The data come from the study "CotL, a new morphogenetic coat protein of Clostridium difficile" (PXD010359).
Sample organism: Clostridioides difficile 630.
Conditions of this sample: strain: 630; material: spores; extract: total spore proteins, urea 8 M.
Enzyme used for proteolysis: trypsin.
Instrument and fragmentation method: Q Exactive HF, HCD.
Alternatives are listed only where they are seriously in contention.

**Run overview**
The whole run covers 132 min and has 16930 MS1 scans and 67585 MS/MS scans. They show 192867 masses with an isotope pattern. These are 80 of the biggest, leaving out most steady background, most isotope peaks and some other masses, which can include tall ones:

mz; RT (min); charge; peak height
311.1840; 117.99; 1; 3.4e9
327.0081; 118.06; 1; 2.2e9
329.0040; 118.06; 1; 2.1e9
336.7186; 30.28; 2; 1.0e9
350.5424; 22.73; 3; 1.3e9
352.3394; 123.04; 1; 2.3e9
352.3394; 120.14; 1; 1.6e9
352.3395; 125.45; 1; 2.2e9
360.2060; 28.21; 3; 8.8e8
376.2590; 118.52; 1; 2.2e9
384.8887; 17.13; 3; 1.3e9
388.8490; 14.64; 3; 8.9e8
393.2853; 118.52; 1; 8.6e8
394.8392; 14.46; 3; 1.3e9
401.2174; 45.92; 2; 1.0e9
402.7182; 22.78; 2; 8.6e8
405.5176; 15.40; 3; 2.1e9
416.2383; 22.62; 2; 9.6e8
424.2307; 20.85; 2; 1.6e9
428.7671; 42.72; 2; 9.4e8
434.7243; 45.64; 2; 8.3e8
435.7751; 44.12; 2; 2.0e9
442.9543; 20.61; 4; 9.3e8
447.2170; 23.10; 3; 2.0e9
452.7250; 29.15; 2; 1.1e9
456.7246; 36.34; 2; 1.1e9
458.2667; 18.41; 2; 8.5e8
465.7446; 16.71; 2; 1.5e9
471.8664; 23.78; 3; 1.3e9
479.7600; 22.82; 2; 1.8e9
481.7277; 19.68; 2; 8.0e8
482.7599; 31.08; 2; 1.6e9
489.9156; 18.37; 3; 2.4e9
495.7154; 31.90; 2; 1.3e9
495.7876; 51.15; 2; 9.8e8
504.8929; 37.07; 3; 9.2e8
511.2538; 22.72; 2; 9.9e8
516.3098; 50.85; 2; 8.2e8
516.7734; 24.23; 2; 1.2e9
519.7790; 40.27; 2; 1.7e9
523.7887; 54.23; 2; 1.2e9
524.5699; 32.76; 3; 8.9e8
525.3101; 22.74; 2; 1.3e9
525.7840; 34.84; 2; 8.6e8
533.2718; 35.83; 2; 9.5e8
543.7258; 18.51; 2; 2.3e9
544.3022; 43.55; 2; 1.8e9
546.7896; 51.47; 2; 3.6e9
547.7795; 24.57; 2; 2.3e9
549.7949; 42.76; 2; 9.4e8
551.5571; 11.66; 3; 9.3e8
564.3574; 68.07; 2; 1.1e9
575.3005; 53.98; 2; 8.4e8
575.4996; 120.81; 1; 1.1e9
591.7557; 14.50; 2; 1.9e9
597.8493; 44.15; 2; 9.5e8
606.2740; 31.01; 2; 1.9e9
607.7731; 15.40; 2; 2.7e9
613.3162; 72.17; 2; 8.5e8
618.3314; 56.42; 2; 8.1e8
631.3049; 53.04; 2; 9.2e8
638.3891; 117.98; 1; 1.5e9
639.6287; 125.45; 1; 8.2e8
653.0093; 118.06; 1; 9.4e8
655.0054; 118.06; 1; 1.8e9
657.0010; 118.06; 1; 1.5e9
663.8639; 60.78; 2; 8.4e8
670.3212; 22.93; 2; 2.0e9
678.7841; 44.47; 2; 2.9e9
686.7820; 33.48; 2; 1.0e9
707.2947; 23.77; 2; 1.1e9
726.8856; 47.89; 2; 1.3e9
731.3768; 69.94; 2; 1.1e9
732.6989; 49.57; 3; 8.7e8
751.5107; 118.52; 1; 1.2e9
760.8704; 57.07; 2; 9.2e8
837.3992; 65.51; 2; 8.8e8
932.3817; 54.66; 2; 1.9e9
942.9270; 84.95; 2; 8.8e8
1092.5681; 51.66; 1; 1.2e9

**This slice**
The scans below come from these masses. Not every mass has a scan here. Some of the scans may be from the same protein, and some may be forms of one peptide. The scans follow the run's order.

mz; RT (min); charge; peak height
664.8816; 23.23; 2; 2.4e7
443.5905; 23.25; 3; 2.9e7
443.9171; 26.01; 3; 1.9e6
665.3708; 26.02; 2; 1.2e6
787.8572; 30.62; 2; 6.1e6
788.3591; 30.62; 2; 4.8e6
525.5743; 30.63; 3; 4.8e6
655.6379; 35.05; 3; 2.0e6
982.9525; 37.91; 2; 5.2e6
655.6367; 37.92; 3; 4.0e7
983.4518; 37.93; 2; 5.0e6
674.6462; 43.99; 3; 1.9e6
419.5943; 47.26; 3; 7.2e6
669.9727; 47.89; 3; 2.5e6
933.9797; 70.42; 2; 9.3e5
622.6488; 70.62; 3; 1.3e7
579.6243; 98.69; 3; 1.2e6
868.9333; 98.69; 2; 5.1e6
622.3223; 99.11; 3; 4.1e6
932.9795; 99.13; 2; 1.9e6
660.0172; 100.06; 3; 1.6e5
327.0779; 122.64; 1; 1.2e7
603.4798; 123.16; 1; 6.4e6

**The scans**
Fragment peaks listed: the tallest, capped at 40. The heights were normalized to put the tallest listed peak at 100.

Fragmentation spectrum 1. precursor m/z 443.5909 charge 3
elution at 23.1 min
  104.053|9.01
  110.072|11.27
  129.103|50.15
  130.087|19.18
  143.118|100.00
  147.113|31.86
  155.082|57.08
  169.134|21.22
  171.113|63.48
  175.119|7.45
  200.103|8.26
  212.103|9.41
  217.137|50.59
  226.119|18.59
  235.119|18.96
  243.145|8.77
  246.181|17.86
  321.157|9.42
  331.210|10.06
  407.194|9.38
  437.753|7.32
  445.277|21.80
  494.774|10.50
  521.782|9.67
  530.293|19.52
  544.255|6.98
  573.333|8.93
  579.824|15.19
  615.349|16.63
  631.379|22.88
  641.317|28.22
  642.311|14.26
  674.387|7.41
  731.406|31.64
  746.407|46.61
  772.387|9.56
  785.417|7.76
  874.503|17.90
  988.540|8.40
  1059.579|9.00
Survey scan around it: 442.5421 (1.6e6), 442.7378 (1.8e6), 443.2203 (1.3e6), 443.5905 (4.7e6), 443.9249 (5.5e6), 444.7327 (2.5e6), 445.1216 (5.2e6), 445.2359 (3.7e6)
Fragment annotation: 147.113: y(1) | 246.181: y(2) | 445.277: y(4) | 631.379: y(6) | 746.407: y(7) | 874.503: y(8) | 437.753: y(8) 2+ | 988.540: y(9) | 494.774: y(9) 2+ | 1059.579: y(10) | 530.293: y(10) 2+ | 579.824: y(11) 2+ | 615.349: y(12) 2+ | 171.113: b(2) | 785.417: b(8) | 129.103: y(1)-H2O | 130.087: y(1)-NH3 | 521.782: y(10)-NH3 2+ | 143.118: a(2) | 200.103: int AQ | 243.145: int NK
Potential peptides: {"VAVANKDSVAQVK": 0.99}

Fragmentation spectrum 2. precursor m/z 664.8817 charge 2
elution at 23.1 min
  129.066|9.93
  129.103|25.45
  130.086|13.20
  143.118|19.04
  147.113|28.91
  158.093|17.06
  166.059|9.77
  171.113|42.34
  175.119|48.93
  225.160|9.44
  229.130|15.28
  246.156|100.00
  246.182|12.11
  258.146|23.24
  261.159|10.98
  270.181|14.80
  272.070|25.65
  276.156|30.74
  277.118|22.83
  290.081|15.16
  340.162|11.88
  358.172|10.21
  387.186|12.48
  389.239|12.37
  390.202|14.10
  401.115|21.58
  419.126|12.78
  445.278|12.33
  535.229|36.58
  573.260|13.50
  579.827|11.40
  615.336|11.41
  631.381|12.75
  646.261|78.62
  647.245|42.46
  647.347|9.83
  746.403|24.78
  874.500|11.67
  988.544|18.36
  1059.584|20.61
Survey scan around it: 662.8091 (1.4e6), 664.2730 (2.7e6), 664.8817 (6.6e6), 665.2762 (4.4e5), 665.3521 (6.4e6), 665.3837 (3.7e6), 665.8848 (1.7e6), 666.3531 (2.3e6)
Same neutral mass as scan 1, at another charge and at about the same time. Shared peaks include that scan's y(2), y(4), y(6), y(7), y(8), y(9), y(10) and y(11) 2+.
Fragment annotation: 147.113: y(1) | 246.182: y(2) | 445.278: y(4) | 631.381: y(6) | 746.403: y(7) | 874.500: y(8) | 988.544: y(9) | 1059.584: y(10) | 579.827: y(11) 2+ | 171.113: b(2) | 270.181: b(3) | 129.103: y(1)-H2O | 130.086: y(1)-NH3 | 143.118: a(2) | 258.146: int SVA | 358.172: int NKD
Potential peptides: {"VAVANKDSVAQVK": 0.99}

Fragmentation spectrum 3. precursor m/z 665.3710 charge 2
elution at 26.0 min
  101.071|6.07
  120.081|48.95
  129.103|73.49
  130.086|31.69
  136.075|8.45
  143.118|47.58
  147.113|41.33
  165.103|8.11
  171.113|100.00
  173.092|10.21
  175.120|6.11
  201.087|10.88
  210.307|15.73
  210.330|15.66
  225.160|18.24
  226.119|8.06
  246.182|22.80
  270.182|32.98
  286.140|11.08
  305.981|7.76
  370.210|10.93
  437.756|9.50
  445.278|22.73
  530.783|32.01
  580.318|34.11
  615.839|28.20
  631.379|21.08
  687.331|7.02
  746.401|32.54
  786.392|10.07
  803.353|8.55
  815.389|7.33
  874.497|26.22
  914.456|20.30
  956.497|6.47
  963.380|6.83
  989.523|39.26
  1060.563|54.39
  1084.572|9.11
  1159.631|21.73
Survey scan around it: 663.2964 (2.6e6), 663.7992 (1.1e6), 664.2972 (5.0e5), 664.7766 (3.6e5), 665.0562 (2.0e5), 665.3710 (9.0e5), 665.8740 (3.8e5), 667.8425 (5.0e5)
Relative to scan 1, this peptide measures about 0.98 Da heavier. Shared peaks include scan 1's b(2), y(1), y(2), y(4), y(6), y(7), y(8) and y(8) 2+. Moved by the same mass, divided by the ion's charge: scan 1's b(8) to 786.392, y(9) to 989.523, y(10) to 1060.563, y(10) 2+ to 530.783, y(11) 2+ to 580.318.
Fragment annotation: 147.113: y(1) | 246.182: y(2) | 445.278: y(4) | 631.379: y(6) | 746.401: y(7) | 874.497: y(8) | 437.756: y(8) 2+ | 989.523: y(9) | 1060.563: y(10) | 530.783: y(10) 2+ | 1159.631: y(11) | 580.318: y(11) 2+ | 615.839: y(12) 2+ | 171.113: b(2) | 270.182: b(3) | 786.392: b(8) | 956.497: b(10) | 1084.572: b(11) | 129.103: y(1)-H2O | 130.086: y(1)-NH3 | 143.118: a(2) | 286.140: int VAN(deam) | 101.071: immonium Q
Potential peptides: {"VAVAN(deam)KDSVAQVK": 0.99}

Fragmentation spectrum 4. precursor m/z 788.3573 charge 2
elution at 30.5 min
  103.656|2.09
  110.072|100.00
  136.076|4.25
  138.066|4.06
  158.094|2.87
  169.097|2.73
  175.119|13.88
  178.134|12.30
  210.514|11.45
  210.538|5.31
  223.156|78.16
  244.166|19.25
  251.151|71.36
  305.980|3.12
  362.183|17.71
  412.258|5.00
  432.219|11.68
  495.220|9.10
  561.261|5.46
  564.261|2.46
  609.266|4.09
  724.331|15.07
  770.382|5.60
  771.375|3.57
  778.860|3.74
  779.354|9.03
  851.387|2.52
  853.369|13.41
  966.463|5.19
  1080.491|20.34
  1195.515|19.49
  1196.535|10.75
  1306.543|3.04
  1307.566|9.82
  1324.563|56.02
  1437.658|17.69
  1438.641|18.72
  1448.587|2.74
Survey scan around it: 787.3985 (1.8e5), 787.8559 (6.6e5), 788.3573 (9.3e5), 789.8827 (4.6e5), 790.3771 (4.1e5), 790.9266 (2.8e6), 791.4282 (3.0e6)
Fragment annotation: 175.119: y(1) | 432.219: y(3) | 561.261: y(4) | 724.331: y(5) | 853.369: y(6) | 966.463: y(7) | 1080.491: y(8) | 1195.515: y(9) | 1324.563: y(10) | 1437.658: y(11) | 251.151: b(2) | 495.220: b(4) | 609.266: b(5) | 851.387: b(7) | 158.094: y(1)-NH3 | 1306.543: y(10)-H2O | 362.183: b(3)-H2O | 223.156: a(2) | 778.860: parent-H2O 2+ | 779.354: parent-NH3 2+ | 110.072: immonium H | 136.076: immonium Y
Potential peptides: {"HLEDNIEYEQER with an M+1 precursor": 0.99}

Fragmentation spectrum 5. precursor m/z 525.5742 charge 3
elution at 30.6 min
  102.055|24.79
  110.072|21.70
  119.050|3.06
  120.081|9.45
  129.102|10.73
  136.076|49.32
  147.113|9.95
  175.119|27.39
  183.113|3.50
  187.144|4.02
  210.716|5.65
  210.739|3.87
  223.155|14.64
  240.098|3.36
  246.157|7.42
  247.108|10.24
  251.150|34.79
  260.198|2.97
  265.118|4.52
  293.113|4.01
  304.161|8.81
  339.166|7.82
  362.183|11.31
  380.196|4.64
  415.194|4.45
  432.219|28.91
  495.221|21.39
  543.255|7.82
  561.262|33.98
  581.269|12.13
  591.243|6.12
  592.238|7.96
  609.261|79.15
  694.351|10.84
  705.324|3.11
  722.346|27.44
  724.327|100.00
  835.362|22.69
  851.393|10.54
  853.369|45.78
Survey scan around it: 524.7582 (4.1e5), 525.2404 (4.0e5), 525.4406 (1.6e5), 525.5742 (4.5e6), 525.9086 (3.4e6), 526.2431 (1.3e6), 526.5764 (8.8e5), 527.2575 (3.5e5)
Fragment annotation: 175.119: y(1) | 304.161: y(2) | 432.219: y(3) | 561.262: y(4) | 724.327: y(5) | 853.369: y(6) | 251.150: b(2) | 380.196: b(3) | 495.221: b(4) | 609.261: b(5) | 722.346: b(6) | 851.393: b(7) | 415.194: y(3)-NH3 | 543.255: y(4)-H2O | 835.362: y(6)-H2O | 362.183: b(3)-H2O | 592.238: b(5)-NH3 | 705.324: b(6)-NH3 | 223.155: a(2) | 581.269: a(5) | 694.351: a(6) | 265.118: int EY-CO | 293.113: int EY | 102.055: immonium E | 110.072: immonium H | 136.076: immonium Y
Potential peptides: {"HLEDNIEYEQER": 0.99}

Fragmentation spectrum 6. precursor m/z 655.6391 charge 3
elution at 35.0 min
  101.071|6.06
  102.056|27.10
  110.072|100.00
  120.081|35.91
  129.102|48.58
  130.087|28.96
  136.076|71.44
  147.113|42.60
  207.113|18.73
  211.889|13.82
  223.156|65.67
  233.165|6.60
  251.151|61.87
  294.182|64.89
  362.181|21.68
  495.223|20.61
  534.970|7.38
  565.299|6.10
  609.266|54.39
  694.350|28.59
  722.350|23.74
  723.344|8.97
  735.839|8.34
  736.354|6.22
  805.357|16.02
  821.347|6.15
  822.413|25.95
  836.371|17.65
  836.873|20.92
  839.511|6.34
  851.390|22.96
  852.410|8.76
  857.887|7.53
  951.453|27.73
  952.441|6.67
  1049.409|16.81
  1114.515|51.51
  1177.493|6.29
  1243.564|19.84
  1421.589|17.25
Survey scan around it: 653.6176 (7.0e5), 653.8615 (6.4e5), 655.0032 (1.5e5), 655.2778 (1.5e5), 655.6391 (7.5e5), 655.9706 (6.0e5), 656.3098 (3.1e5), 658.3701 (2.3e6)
Relative to scan 5, the neutral mass is about 390.19 Da heavier. Recurring here: that scan's b(2), b(4), b(5), b(6) and b(7). Shifted by that mass: scan 5's y(2) to 694.350 (y(5) here), y(3) to 822.413 (y(6) here), y(4) to 951.453 (y(7) here), y(5) to 1114.515 (y(8) here), y(6) to 1243.564 (y(9) here).
Fragment annotation: 147.113: y(1) | 294.182: y(2) | 694.350: y(5) | 822.413: y(6) | 951.453: y(7) | 1114.515: y(8) | 1243.564: y(9) | 735.839: y(11) 2+ | 857.887: y(13) 2+ | 251.151: b(2) | 495.223: b(4) | 609.266: b(5) | 722.350: b(6) | 851.390: b(7) | 836.371: b(13) 2+ | 129.102: y(1)-H2O | 130.087: y(1)-NH3 | 362.181: b(3)-H2O | 223.156: a(2) | 101.071: immonium Q | 102.056: immonium E | 110.072: immonium H | 120.081: immonium F | 136.076: immonium Y | 836.873: b(13) 2+ isotope
Potential peptides: {"HLEDNIEYEQERDFK": 0.99}

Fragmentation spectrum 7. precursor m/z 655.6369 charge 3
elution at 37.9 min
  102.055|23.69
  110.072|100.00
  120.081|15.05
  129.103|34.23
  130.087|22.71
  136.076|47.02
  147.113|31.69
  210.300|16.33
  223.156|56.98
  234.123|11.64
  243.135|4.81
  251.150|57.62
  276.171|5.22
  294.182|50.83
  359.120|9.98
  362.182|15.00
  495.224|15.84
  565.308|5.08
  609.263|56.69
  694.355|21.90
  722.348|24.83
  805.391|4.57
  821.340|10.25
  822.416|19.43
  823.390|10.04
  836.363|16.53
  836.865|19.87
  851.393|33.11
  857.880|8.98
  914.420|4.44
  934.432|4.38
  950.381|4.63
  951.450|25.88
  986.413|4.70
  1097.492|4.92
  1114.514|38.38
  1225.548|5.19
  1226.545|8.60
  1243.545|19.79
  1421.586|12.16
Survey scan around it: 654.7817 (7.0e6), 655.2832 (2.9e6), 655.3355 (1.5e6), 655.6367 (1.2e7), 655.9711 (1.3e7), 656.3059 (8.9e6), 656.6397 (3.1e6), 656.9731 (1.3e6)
Same precursor as scan 6, but 3 min later. Recurring here: scan 6's y(1), y(2), y(5), y(6), y(7), y(8), y(9) and y(13) 2+.
Fragment annotation: 147.113: y(1) | 294.182: y(2) | 565.308: y(4) | 694.355: y(5) | 822.416: y(6) | 951.450: y(7) | 1114.514: y(8) | 1243.545: y(9) | 857.880: y(13) 2+ | 914.420: y(14) 2+ | 251.150: b(2) | 495.224: b(4) | 609.263: b(5) | 722.348: b(6) | 851.393: b(7) | 836.363: b(13) 2+ | 129.103: y(1)-H2O | 130.087: y(1)-NH3 | 276.171: y(2)-H2O | 805.391: y(6)-NH3 | 934.432: y(7)-NH3 | 1097.492: y(8)-NH3 | 1225.548: y(9)-H2O | 1226.545: y(9)-NH3 | 362.182: b(3)-H2O | 223.156: a(2) | 823.390: a(7) | 243.135: int LE | 359.120: int EDN | 102.055: immonium E | 110.072: immonium H | 120.081: immonium F | 136.076: immonium Y | 836.865: b(13) 2+ isotope
Potential peptides: {"HLEDNIEYEQERDFK": 0.99}

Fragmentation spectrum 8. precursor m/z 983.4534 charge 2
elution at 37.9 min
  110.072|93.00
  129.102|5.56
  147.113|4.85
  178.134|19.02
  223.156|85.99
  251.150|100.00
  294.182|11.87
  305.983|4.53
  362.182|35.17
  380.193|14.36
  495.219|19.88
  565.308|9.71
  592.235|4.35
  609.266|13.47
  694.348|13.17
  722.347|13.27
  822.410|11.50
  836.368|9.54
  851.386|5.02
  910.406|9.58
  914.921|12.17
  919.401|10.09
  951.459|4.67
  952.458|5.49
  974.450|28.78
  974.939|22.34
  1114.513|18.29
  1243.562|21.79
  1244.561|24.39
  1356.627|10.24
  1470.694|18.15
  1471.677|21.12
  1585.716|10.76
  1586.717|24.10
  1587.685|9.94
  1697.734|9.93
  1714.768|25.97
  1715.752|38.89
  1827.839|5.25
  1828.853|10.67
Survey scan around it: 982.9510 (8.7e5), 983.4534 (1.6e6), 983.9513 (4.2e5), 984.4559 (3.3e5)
Fragment annotation: 147.113: y(1) | 294.182: y(2) | 565.308: y(4) | 694.348: y(5) | 822.410: y(6) | 951.459: y(7) | 1114.513: y(8) | 1243.562: y(9) | 1356.627: y(10) | 1470.694: y(11) | 1585.716: y(12) | 1714.768: y(13) | 1827.839: y(14) | 251.150: b(2) | 380.193: b(3) | 495.219: b(4) | 609.266: b(5) | 722.347: b(6) | 851.386: b(7) | 836.368: b(13) 2+ | 129.102: y(1)-H2O | 1697.734: y(13)-NH3 | 362.182: b(3)-H2O | 592.235: b(5)-NH3 | 223.156: a(2) | 974.450: parent-NH3 2+ | 110.072: immonium H | 952.458: y(7) isotope | 1244.561: y(9) isotope | 1586.717: y(12) isotope | 1828.853: y(14) isotope
Potential peptides: {"HLEDNIEYEQERDFK with an M+1 precursor": 0.99}

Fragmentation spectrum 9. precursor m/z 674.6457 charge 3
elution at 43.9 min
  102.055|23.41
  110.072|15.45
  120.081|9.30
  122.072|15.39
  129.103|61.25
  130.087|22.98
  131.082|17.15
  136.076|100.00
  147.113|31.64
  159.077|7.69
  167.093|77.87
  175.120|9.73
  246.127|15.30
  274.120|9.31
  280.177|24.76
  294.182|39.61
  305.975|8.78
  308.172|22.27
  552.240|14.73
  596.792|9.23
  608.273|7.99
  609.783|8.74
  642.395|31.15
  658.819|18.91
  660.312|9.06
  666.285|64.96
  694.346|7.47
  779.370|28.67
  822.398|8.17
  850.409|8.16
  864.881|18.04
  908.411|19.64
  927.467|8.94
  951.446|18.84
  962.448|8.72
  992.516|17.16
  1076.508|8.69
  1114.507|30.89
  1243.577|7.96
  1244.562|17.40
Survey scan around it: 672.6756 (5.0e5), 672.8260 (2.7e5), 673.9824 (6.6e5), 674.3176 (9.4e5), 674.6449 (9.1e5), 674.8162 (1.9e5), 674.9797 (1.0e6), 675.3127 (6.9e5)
Fragment annotation: 147.113: y(1) | 294.182: y(2) | 694.346: y(5) | 822.398: y(6) | 951.446: y(7) | 1114.507: y(8) | 1243.577: y(9) | 308.172: b(2) | 552.240: b(4) | 666.285: b(5) | 779.370: b(6) | 908.411: b(7) | 864.881: b(13) 2+ | 129.103: y(1)-H2O | 130.087: y(1)-NH3 | 167.093: a(1) | 280.177: a(2) | 102.055: immonium E | 110.072: immonium H | 120.081: immonium F | 136.076: immonium Y
Potential peptides: {"H(cam)LEDNIEYEQERDFK": 0.35, "(cam)-HLEDNIEYEQERDFK": 0.35, "none of these": 0.30}
The fragments leave the site open.

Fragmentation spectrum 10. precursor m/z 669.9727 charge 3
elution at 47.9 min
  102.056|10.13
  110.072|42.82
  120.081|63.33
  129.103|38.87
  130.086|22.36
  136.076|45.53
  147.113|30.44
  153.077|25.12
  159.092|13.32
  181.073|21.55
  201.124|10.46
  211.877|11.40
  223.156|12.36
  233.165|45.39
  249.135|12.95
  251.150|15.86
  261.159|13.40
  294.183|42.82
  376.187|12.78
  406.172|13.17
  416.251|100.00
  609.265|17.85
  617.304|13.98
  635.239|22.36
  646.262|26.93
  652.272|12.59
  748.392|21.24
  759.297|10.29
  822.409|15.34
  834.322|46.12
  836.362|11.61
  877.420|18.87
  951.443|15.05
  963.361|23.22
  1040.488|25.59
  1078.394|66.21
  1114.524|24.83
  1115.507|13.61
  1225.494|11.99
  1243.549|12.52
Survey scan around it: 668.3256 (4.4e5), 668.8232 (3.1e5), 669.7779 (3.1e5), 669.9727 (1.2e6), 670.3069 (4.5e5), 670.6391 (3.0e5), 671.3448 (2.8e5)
Against scan 6, the neutral mass is about 43.00 Da heavier. Recurring here: that scan's y(1), y(2), y(6), y(7), y(8) and y(9). Shifted by that mass: scan 6's b(5) to 652.272.
Fragment annotation: 147.113: y(1) | 294.183: y(2) | 822.409: y(6) | 951.443: y(7) | 1114.524: y(8) | 1243.549: y(9) | 181.073: b(1) | 652.272: b(5) | 129.103: y(1)-H2O | 130.086: y(1)-NH3 | 635.239: b(5)-NH3 | 153.077: a(1) | 102.056: immonium E | 110.072: immonium H | 120.081: immonium F | 136.076: immonium Y
Potential peptides: {"(carb)-HLEDNIEYEQERDFK": 0.75, "none of these": 0.25}

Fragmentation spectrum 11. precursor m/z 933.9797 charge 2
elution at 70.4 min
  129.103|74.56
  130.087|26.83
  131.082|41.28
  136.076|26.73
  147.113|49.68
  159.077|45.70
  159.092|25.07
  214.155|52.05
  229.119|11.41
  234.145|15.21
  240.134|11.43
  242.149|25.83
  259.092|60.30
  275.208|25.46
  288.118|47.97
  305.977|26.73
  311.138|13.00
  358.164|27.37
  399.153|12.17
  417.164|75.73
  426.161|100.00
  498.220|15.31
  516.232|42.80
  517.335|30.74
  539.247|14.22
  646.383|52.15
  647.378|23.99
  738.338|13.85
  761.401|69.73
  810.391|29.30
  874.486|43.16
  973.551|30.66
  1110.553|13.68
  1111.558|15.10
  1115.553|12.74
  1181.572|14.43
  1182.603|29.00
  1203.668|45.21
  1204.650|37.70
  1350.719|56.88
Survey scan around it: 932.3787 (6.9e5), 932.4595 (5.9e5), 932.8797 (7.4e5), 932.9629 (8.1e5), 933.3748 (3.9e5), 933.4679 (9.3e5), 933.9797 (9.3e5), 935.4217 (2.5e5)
Fragment annotation: 147.113: y(1) | 275.208: y(2) | 517.335: y(4) | 646.383: y(5) | 761.401: y(6) | 874.486: y(7) | 973.551: y(8) | 1203.668: y(10) | 1350.719: y(11) | 159.077: b(2) | 288.118: b(3) | 417.164: b(4) | 516.232: b(5) | 129.103: y(1)-H2O | 130.087: y(1)-NH3 | 399.153: b(4)-H2O | 498.220: b(5)-H2O | 131.082: a(2) | 229.119: int EV | 259.092: int EE | 358.164: int EEV
Potential peptides: {"SAEEVFTEVLN(deam)EIEKK with an M+1 precursor": 0.90}

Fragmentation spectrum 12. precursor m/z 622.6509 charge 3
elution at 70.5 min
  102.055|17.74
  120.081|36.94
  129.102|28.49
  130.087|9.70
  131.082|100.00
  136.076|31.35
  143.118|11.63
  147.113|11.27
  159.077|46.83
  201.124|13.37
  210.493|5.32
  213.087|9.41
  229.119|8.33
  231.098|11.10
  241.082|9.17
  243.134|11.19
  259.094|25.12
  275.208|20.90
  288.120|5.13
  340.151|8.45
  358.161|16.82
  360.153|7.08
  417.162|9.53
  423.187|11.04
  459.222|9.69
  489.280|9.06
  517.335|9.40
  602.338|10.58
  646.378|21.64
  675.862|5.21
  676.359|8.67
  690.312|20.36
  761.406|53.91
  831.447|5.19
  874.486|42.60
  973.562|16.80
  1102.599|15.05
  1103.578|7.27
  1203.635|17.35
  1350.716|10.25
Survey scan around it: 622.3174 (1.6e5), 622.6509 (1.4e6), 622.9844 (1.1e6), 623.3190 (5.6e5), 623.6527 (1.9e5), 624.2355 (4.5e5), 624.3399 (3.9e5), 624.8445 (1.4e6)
Fragment annotation: 147.113: y(1) | 275.208: y(2) | 517.335: y(4) | 646.378: y(5) | 761.406: y(6) | 874.486: y(7) | 973.562: y(8) | 1102.599: y(9) | 1350.716: y(11) | 675.862: y(11) 2+ | 159.077: b(2) | 288.120: b(3) | 417.162: b(4) | 129.102: y(1)-H2O | 130.087: y(1)-NH3 | 131.082: a(2) | 201.124: int EV-CO | 213.087: int TE-H2O | 229.119: int EV | 231.098: int TE | 241.082: int EE-H2O | 243.134: int EI | 259.094: int EE | 340.151: int EEV-H2O | 358.161: int EEV | 102.055: immonium E | 120.081: immonium F
Potential peptides: {"SAEEVFTEVLN(deam)EIEKK": 0.99}

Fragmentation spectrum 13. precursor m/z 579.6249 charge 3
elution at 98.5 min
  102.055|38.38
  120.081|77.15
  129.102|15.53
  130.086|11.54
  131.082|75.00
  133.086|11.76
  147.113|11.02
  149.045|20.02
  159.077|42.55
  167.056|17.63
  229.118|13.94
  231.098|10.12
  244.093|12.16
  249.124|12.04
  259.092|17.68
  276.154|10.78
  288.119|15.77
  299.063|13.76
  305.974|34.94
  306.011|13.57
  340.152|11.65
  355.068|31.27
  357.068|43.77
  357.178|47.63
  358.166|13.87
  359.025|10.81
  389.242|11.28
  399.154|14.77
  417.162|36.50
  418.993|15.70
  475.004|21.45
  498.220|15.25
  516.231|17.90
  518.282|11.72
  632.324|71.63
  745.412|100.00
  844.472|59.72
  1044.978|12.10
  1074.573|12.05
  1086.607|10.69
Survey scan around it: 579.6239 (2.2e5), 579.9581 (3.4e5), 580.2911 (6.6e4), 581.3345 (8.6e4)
Relative to scan 12, this peptide measures about 129.08 Da lighter. Shared peaks include that scan's b(2), b(3), b(4) and y(1). Shifted by that mass: that scan's y(6) to 632.324 (y(5) here), y(7) to 745.412 (y(6) here), y(8) to 844.472 (y(7) here).
Fragment annotation: 147.113: y(1) | 276.154: y(2) | 389.242: y(3) | 518.282: y(4) | 632.324: y(5) | 745.412: y(6) | 844.472: y(7) | 1074.573: y(9) | 159.077: b(2) | 288.119: b(3) | 417.162: b(4) | 516.231: b(5) | 129.102: y(1)-H2O | 130.086: y(1)-NH3 | 399.154: b(4)-H2O | 498.220: b(5)-H2O | 131.082: a(2) | 229.118: int EV | 231.098: int TE | 244.093: int NE | 249.124: int FT | 259.092: int EE | 357.178: int LNE | 102.055: immonium E | 120.081: immonium F
Potential peptides: {"SAEEVFTEVLNEIEK": 0.99}

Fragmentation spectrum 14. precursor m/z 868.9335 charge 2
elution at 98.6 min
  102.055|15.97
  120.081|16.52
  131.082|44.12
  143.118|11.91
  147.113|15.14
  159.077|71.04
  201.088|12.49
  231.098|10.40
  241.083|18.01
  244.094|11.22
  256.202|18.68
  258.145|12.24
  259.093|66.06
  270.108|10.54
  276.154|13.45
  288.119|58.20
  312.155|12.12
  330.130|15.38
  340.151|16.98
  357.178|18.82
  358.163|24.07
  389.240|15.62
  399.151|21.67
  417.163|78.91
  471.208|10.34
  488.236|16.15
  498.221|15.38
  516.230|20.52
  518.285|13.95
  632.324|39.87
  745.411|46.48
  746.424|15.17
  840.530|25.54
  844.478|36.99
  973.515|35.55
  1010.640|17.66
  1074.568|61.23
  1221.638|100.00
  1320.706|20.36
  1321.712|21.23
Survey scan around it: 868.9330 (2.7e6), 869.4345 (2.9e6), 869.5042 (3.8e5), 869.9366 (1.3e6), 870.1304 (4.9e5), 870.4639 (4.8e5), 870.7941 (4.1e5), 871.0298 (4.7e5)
Same neutral mass as scan 13, in a different charge state and at about the same time. The peaks in common include scan 13's y(1), y(2), y(3), y(4), y(5), y(6), y(7) and y(9).
Fragment annotation: 147.113: y(1) | 276.154: y(2) | 389.240: y(3) | 518.285: y(4) | 632.324: y(5) | 745.411: y(6) | 844.478: y(7) | 973.515: y(8) | 1074.568: y(9) | 1221.638: y(10) | 1320.706: y(11) | 159.077: b(2) | 288.119: b(3) | 417.163: b(4) | 516.230: b(5) | 258.145: y(2)-H2O | 270.108: b(3)-H2O | 399.151: b(4)-H2O | 498.221: b(5)-H2O | 131.082: a(2) | 488.236: a(5) | 201.088: int AE | 231.098: int TE | 241.083: int EE-H2O | 244.094: int NE | 259.093: int EE | 330.130: int AEE | 340.151: int EEV-H2O | 357.178: int LNE | 358.163: int EEV | 102.055: immonium E | 120.081: immonium F | 1321.712: y(11) isotope
Potential peptides: {"SAEEVFTEVLNEIEK": 0.99}

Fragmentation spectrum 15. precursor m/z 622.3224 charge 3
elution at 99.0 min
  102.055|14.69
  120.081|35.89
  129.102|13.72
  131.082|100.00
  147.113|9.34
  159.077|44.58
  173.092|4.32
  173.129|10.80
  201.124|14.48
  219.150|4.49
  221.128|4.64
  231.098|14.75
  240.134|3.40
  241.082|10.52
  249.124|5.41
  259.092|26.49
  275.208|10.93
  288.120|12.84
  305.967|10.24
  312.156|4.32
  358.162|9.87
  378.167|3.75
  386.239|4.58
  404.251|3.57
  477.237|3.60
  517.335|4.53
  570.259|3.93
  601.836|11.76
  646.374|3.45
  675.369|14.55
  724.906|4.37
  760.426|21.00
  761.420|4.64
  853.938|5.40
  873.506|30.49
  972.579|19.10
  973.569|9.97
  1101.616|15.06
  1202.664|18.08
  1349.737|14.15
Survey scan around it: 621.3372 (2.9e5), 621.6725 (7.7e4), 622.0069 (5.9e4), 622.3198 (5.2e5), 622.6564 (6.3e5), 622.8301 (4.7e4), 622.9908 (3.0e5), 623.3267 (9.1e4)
Relative to scan 12, the neutral mass is about 0.99 Da lighter. The peaks in common include scan 12's b(2), b(3), y(1), y(2), y(4) and y(5). Shifted by that mass: that scan's y(6) to 760.426, y(7) to 873.506, y(8) to 972.579, y(9) to 1101.616, y(11) to 1349.737.
Fragment annotation: 147.113: y(1) | 275.208: y(2) | 404.251: y(3) | 517.335: y(4) | 646.374: y(5) | 760.426: y(6) | 873.506: y(7) | 972.579: y(8) | 1101.616: y(9) | 1202.664: y(10) | 601.836: y(10) 2+ | 1349.737: y(11) | 675.369: y(11) 2+ | 724.906: y(12) 2+ | 159.077: b(2) | 288.120: b(3) | 129.102: y(1)-H2O | 386.239: y(3)-H2O | 131.082: a(2) | 221.128: int FT-CO | 231.098: int TE | 241.082: int EE-H2O | 249.124: int FT | 259.092: int EE | 358.162: int EEV | 378.167: int FTE | 477.237: int EVFT | 102.055: immonium E | 120.081: immonium F
Potential peptides: {"SAEEVFTEVLNEIEKK": 0.99}

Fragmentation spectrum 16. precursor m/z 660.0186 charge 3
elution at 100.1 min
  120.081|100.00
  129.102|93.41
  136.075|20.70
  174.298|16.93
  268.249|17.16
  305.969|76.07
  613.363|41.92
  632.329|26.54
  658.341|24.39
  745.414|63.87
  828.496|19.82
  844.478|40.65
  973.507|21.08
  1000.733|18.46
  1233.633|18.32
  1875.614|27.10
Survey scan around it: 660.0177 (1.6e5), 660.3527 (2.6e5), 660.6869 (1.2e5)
Compared with scan 13, this peptide measures about 241.18 Da heavier. The peaks in common include that scan's y(5), y(6) and y(7). Shifted by that mass: that scan's b(4) to 658.341 (b(6) here).
Fragment annotation: 632.329: y(5) | 745.414: y(6) | 844.478: y(7) | 973.507: y(8) | 658.341: b(6) | 1233.633: b(11) | 129.102: y(1)-H2O | 120.081: immonium F
Potential peptides: {"IKSAEEVFTEVLNEIEK": 0.90}

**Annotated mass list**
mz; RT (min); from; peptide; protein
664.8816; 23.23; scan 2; VAVANKDSVAQVK; dapG
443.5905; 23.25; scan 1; VAVANKDSVAQVK; dapG
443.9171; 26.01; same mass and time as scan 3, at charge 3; VAVAN(deam)KDSVAQVK; dapG
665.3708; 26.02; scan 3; VAVAN(deam)KDSVAQVK; dapG
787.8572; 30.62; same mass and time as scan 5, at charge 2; HLEDNIEYEQER; dapG
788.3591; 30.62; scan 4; HLEDNIEYEQER with an M+1 precursor; dapG
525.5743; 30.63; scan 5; HLEDNIEYEQER; dapG
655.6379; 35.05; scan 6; HLEDNIEYEQERDFK; dapG
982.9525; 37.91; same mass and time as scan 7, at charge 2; HLEDNIEYEQERDFK; dapG
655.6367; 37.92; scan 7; HLEDNIEYEQERDFK; dapG
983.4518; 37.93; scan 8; HLEDNIEYEQERDFK with an M+1 precursor; dapG
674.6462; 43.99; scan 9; H(cam)LEDNIEYEQERDFK (only a guess); dapG, if the peptide is right
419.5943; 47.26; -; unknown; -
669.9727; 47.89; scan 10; (carb)-HLEDNIEYEQERDFK (uncertain); dapG, if the peptide is right
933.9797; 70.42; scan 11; SAEEVFTEVLN(deam)EIEKK with an M+1 precursor; dapG
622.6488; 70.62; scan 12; SAEEVFTEVLN(deam)EIEKK; dapG
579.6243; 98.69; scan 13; SAEEVFTEVLNEIEK; dapG
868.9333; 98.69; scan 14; SAEEVFTEVLNEIEK; dapG
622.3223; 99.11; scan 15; SAEEVFTEVLNEIEKK; dapG
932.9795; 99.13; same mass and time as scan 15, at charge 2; SAEEVFTEVLNEIEKK; dapG
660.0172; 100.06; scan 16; IKSAEEVFTEVLNEIEK; dapG
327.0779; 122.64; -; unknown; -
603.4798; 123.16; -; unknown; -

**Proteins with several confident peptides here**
- Scans 1, 2, 3, 4, 5, 6, 7, 8, 11, 12, 13, 14, 15 and 16: 6 peptides of Aspartokinase (dapG, Q18BI5). These scans cover residues 254-299 of its 407 residues. Scans 9 and 10 may belong here too.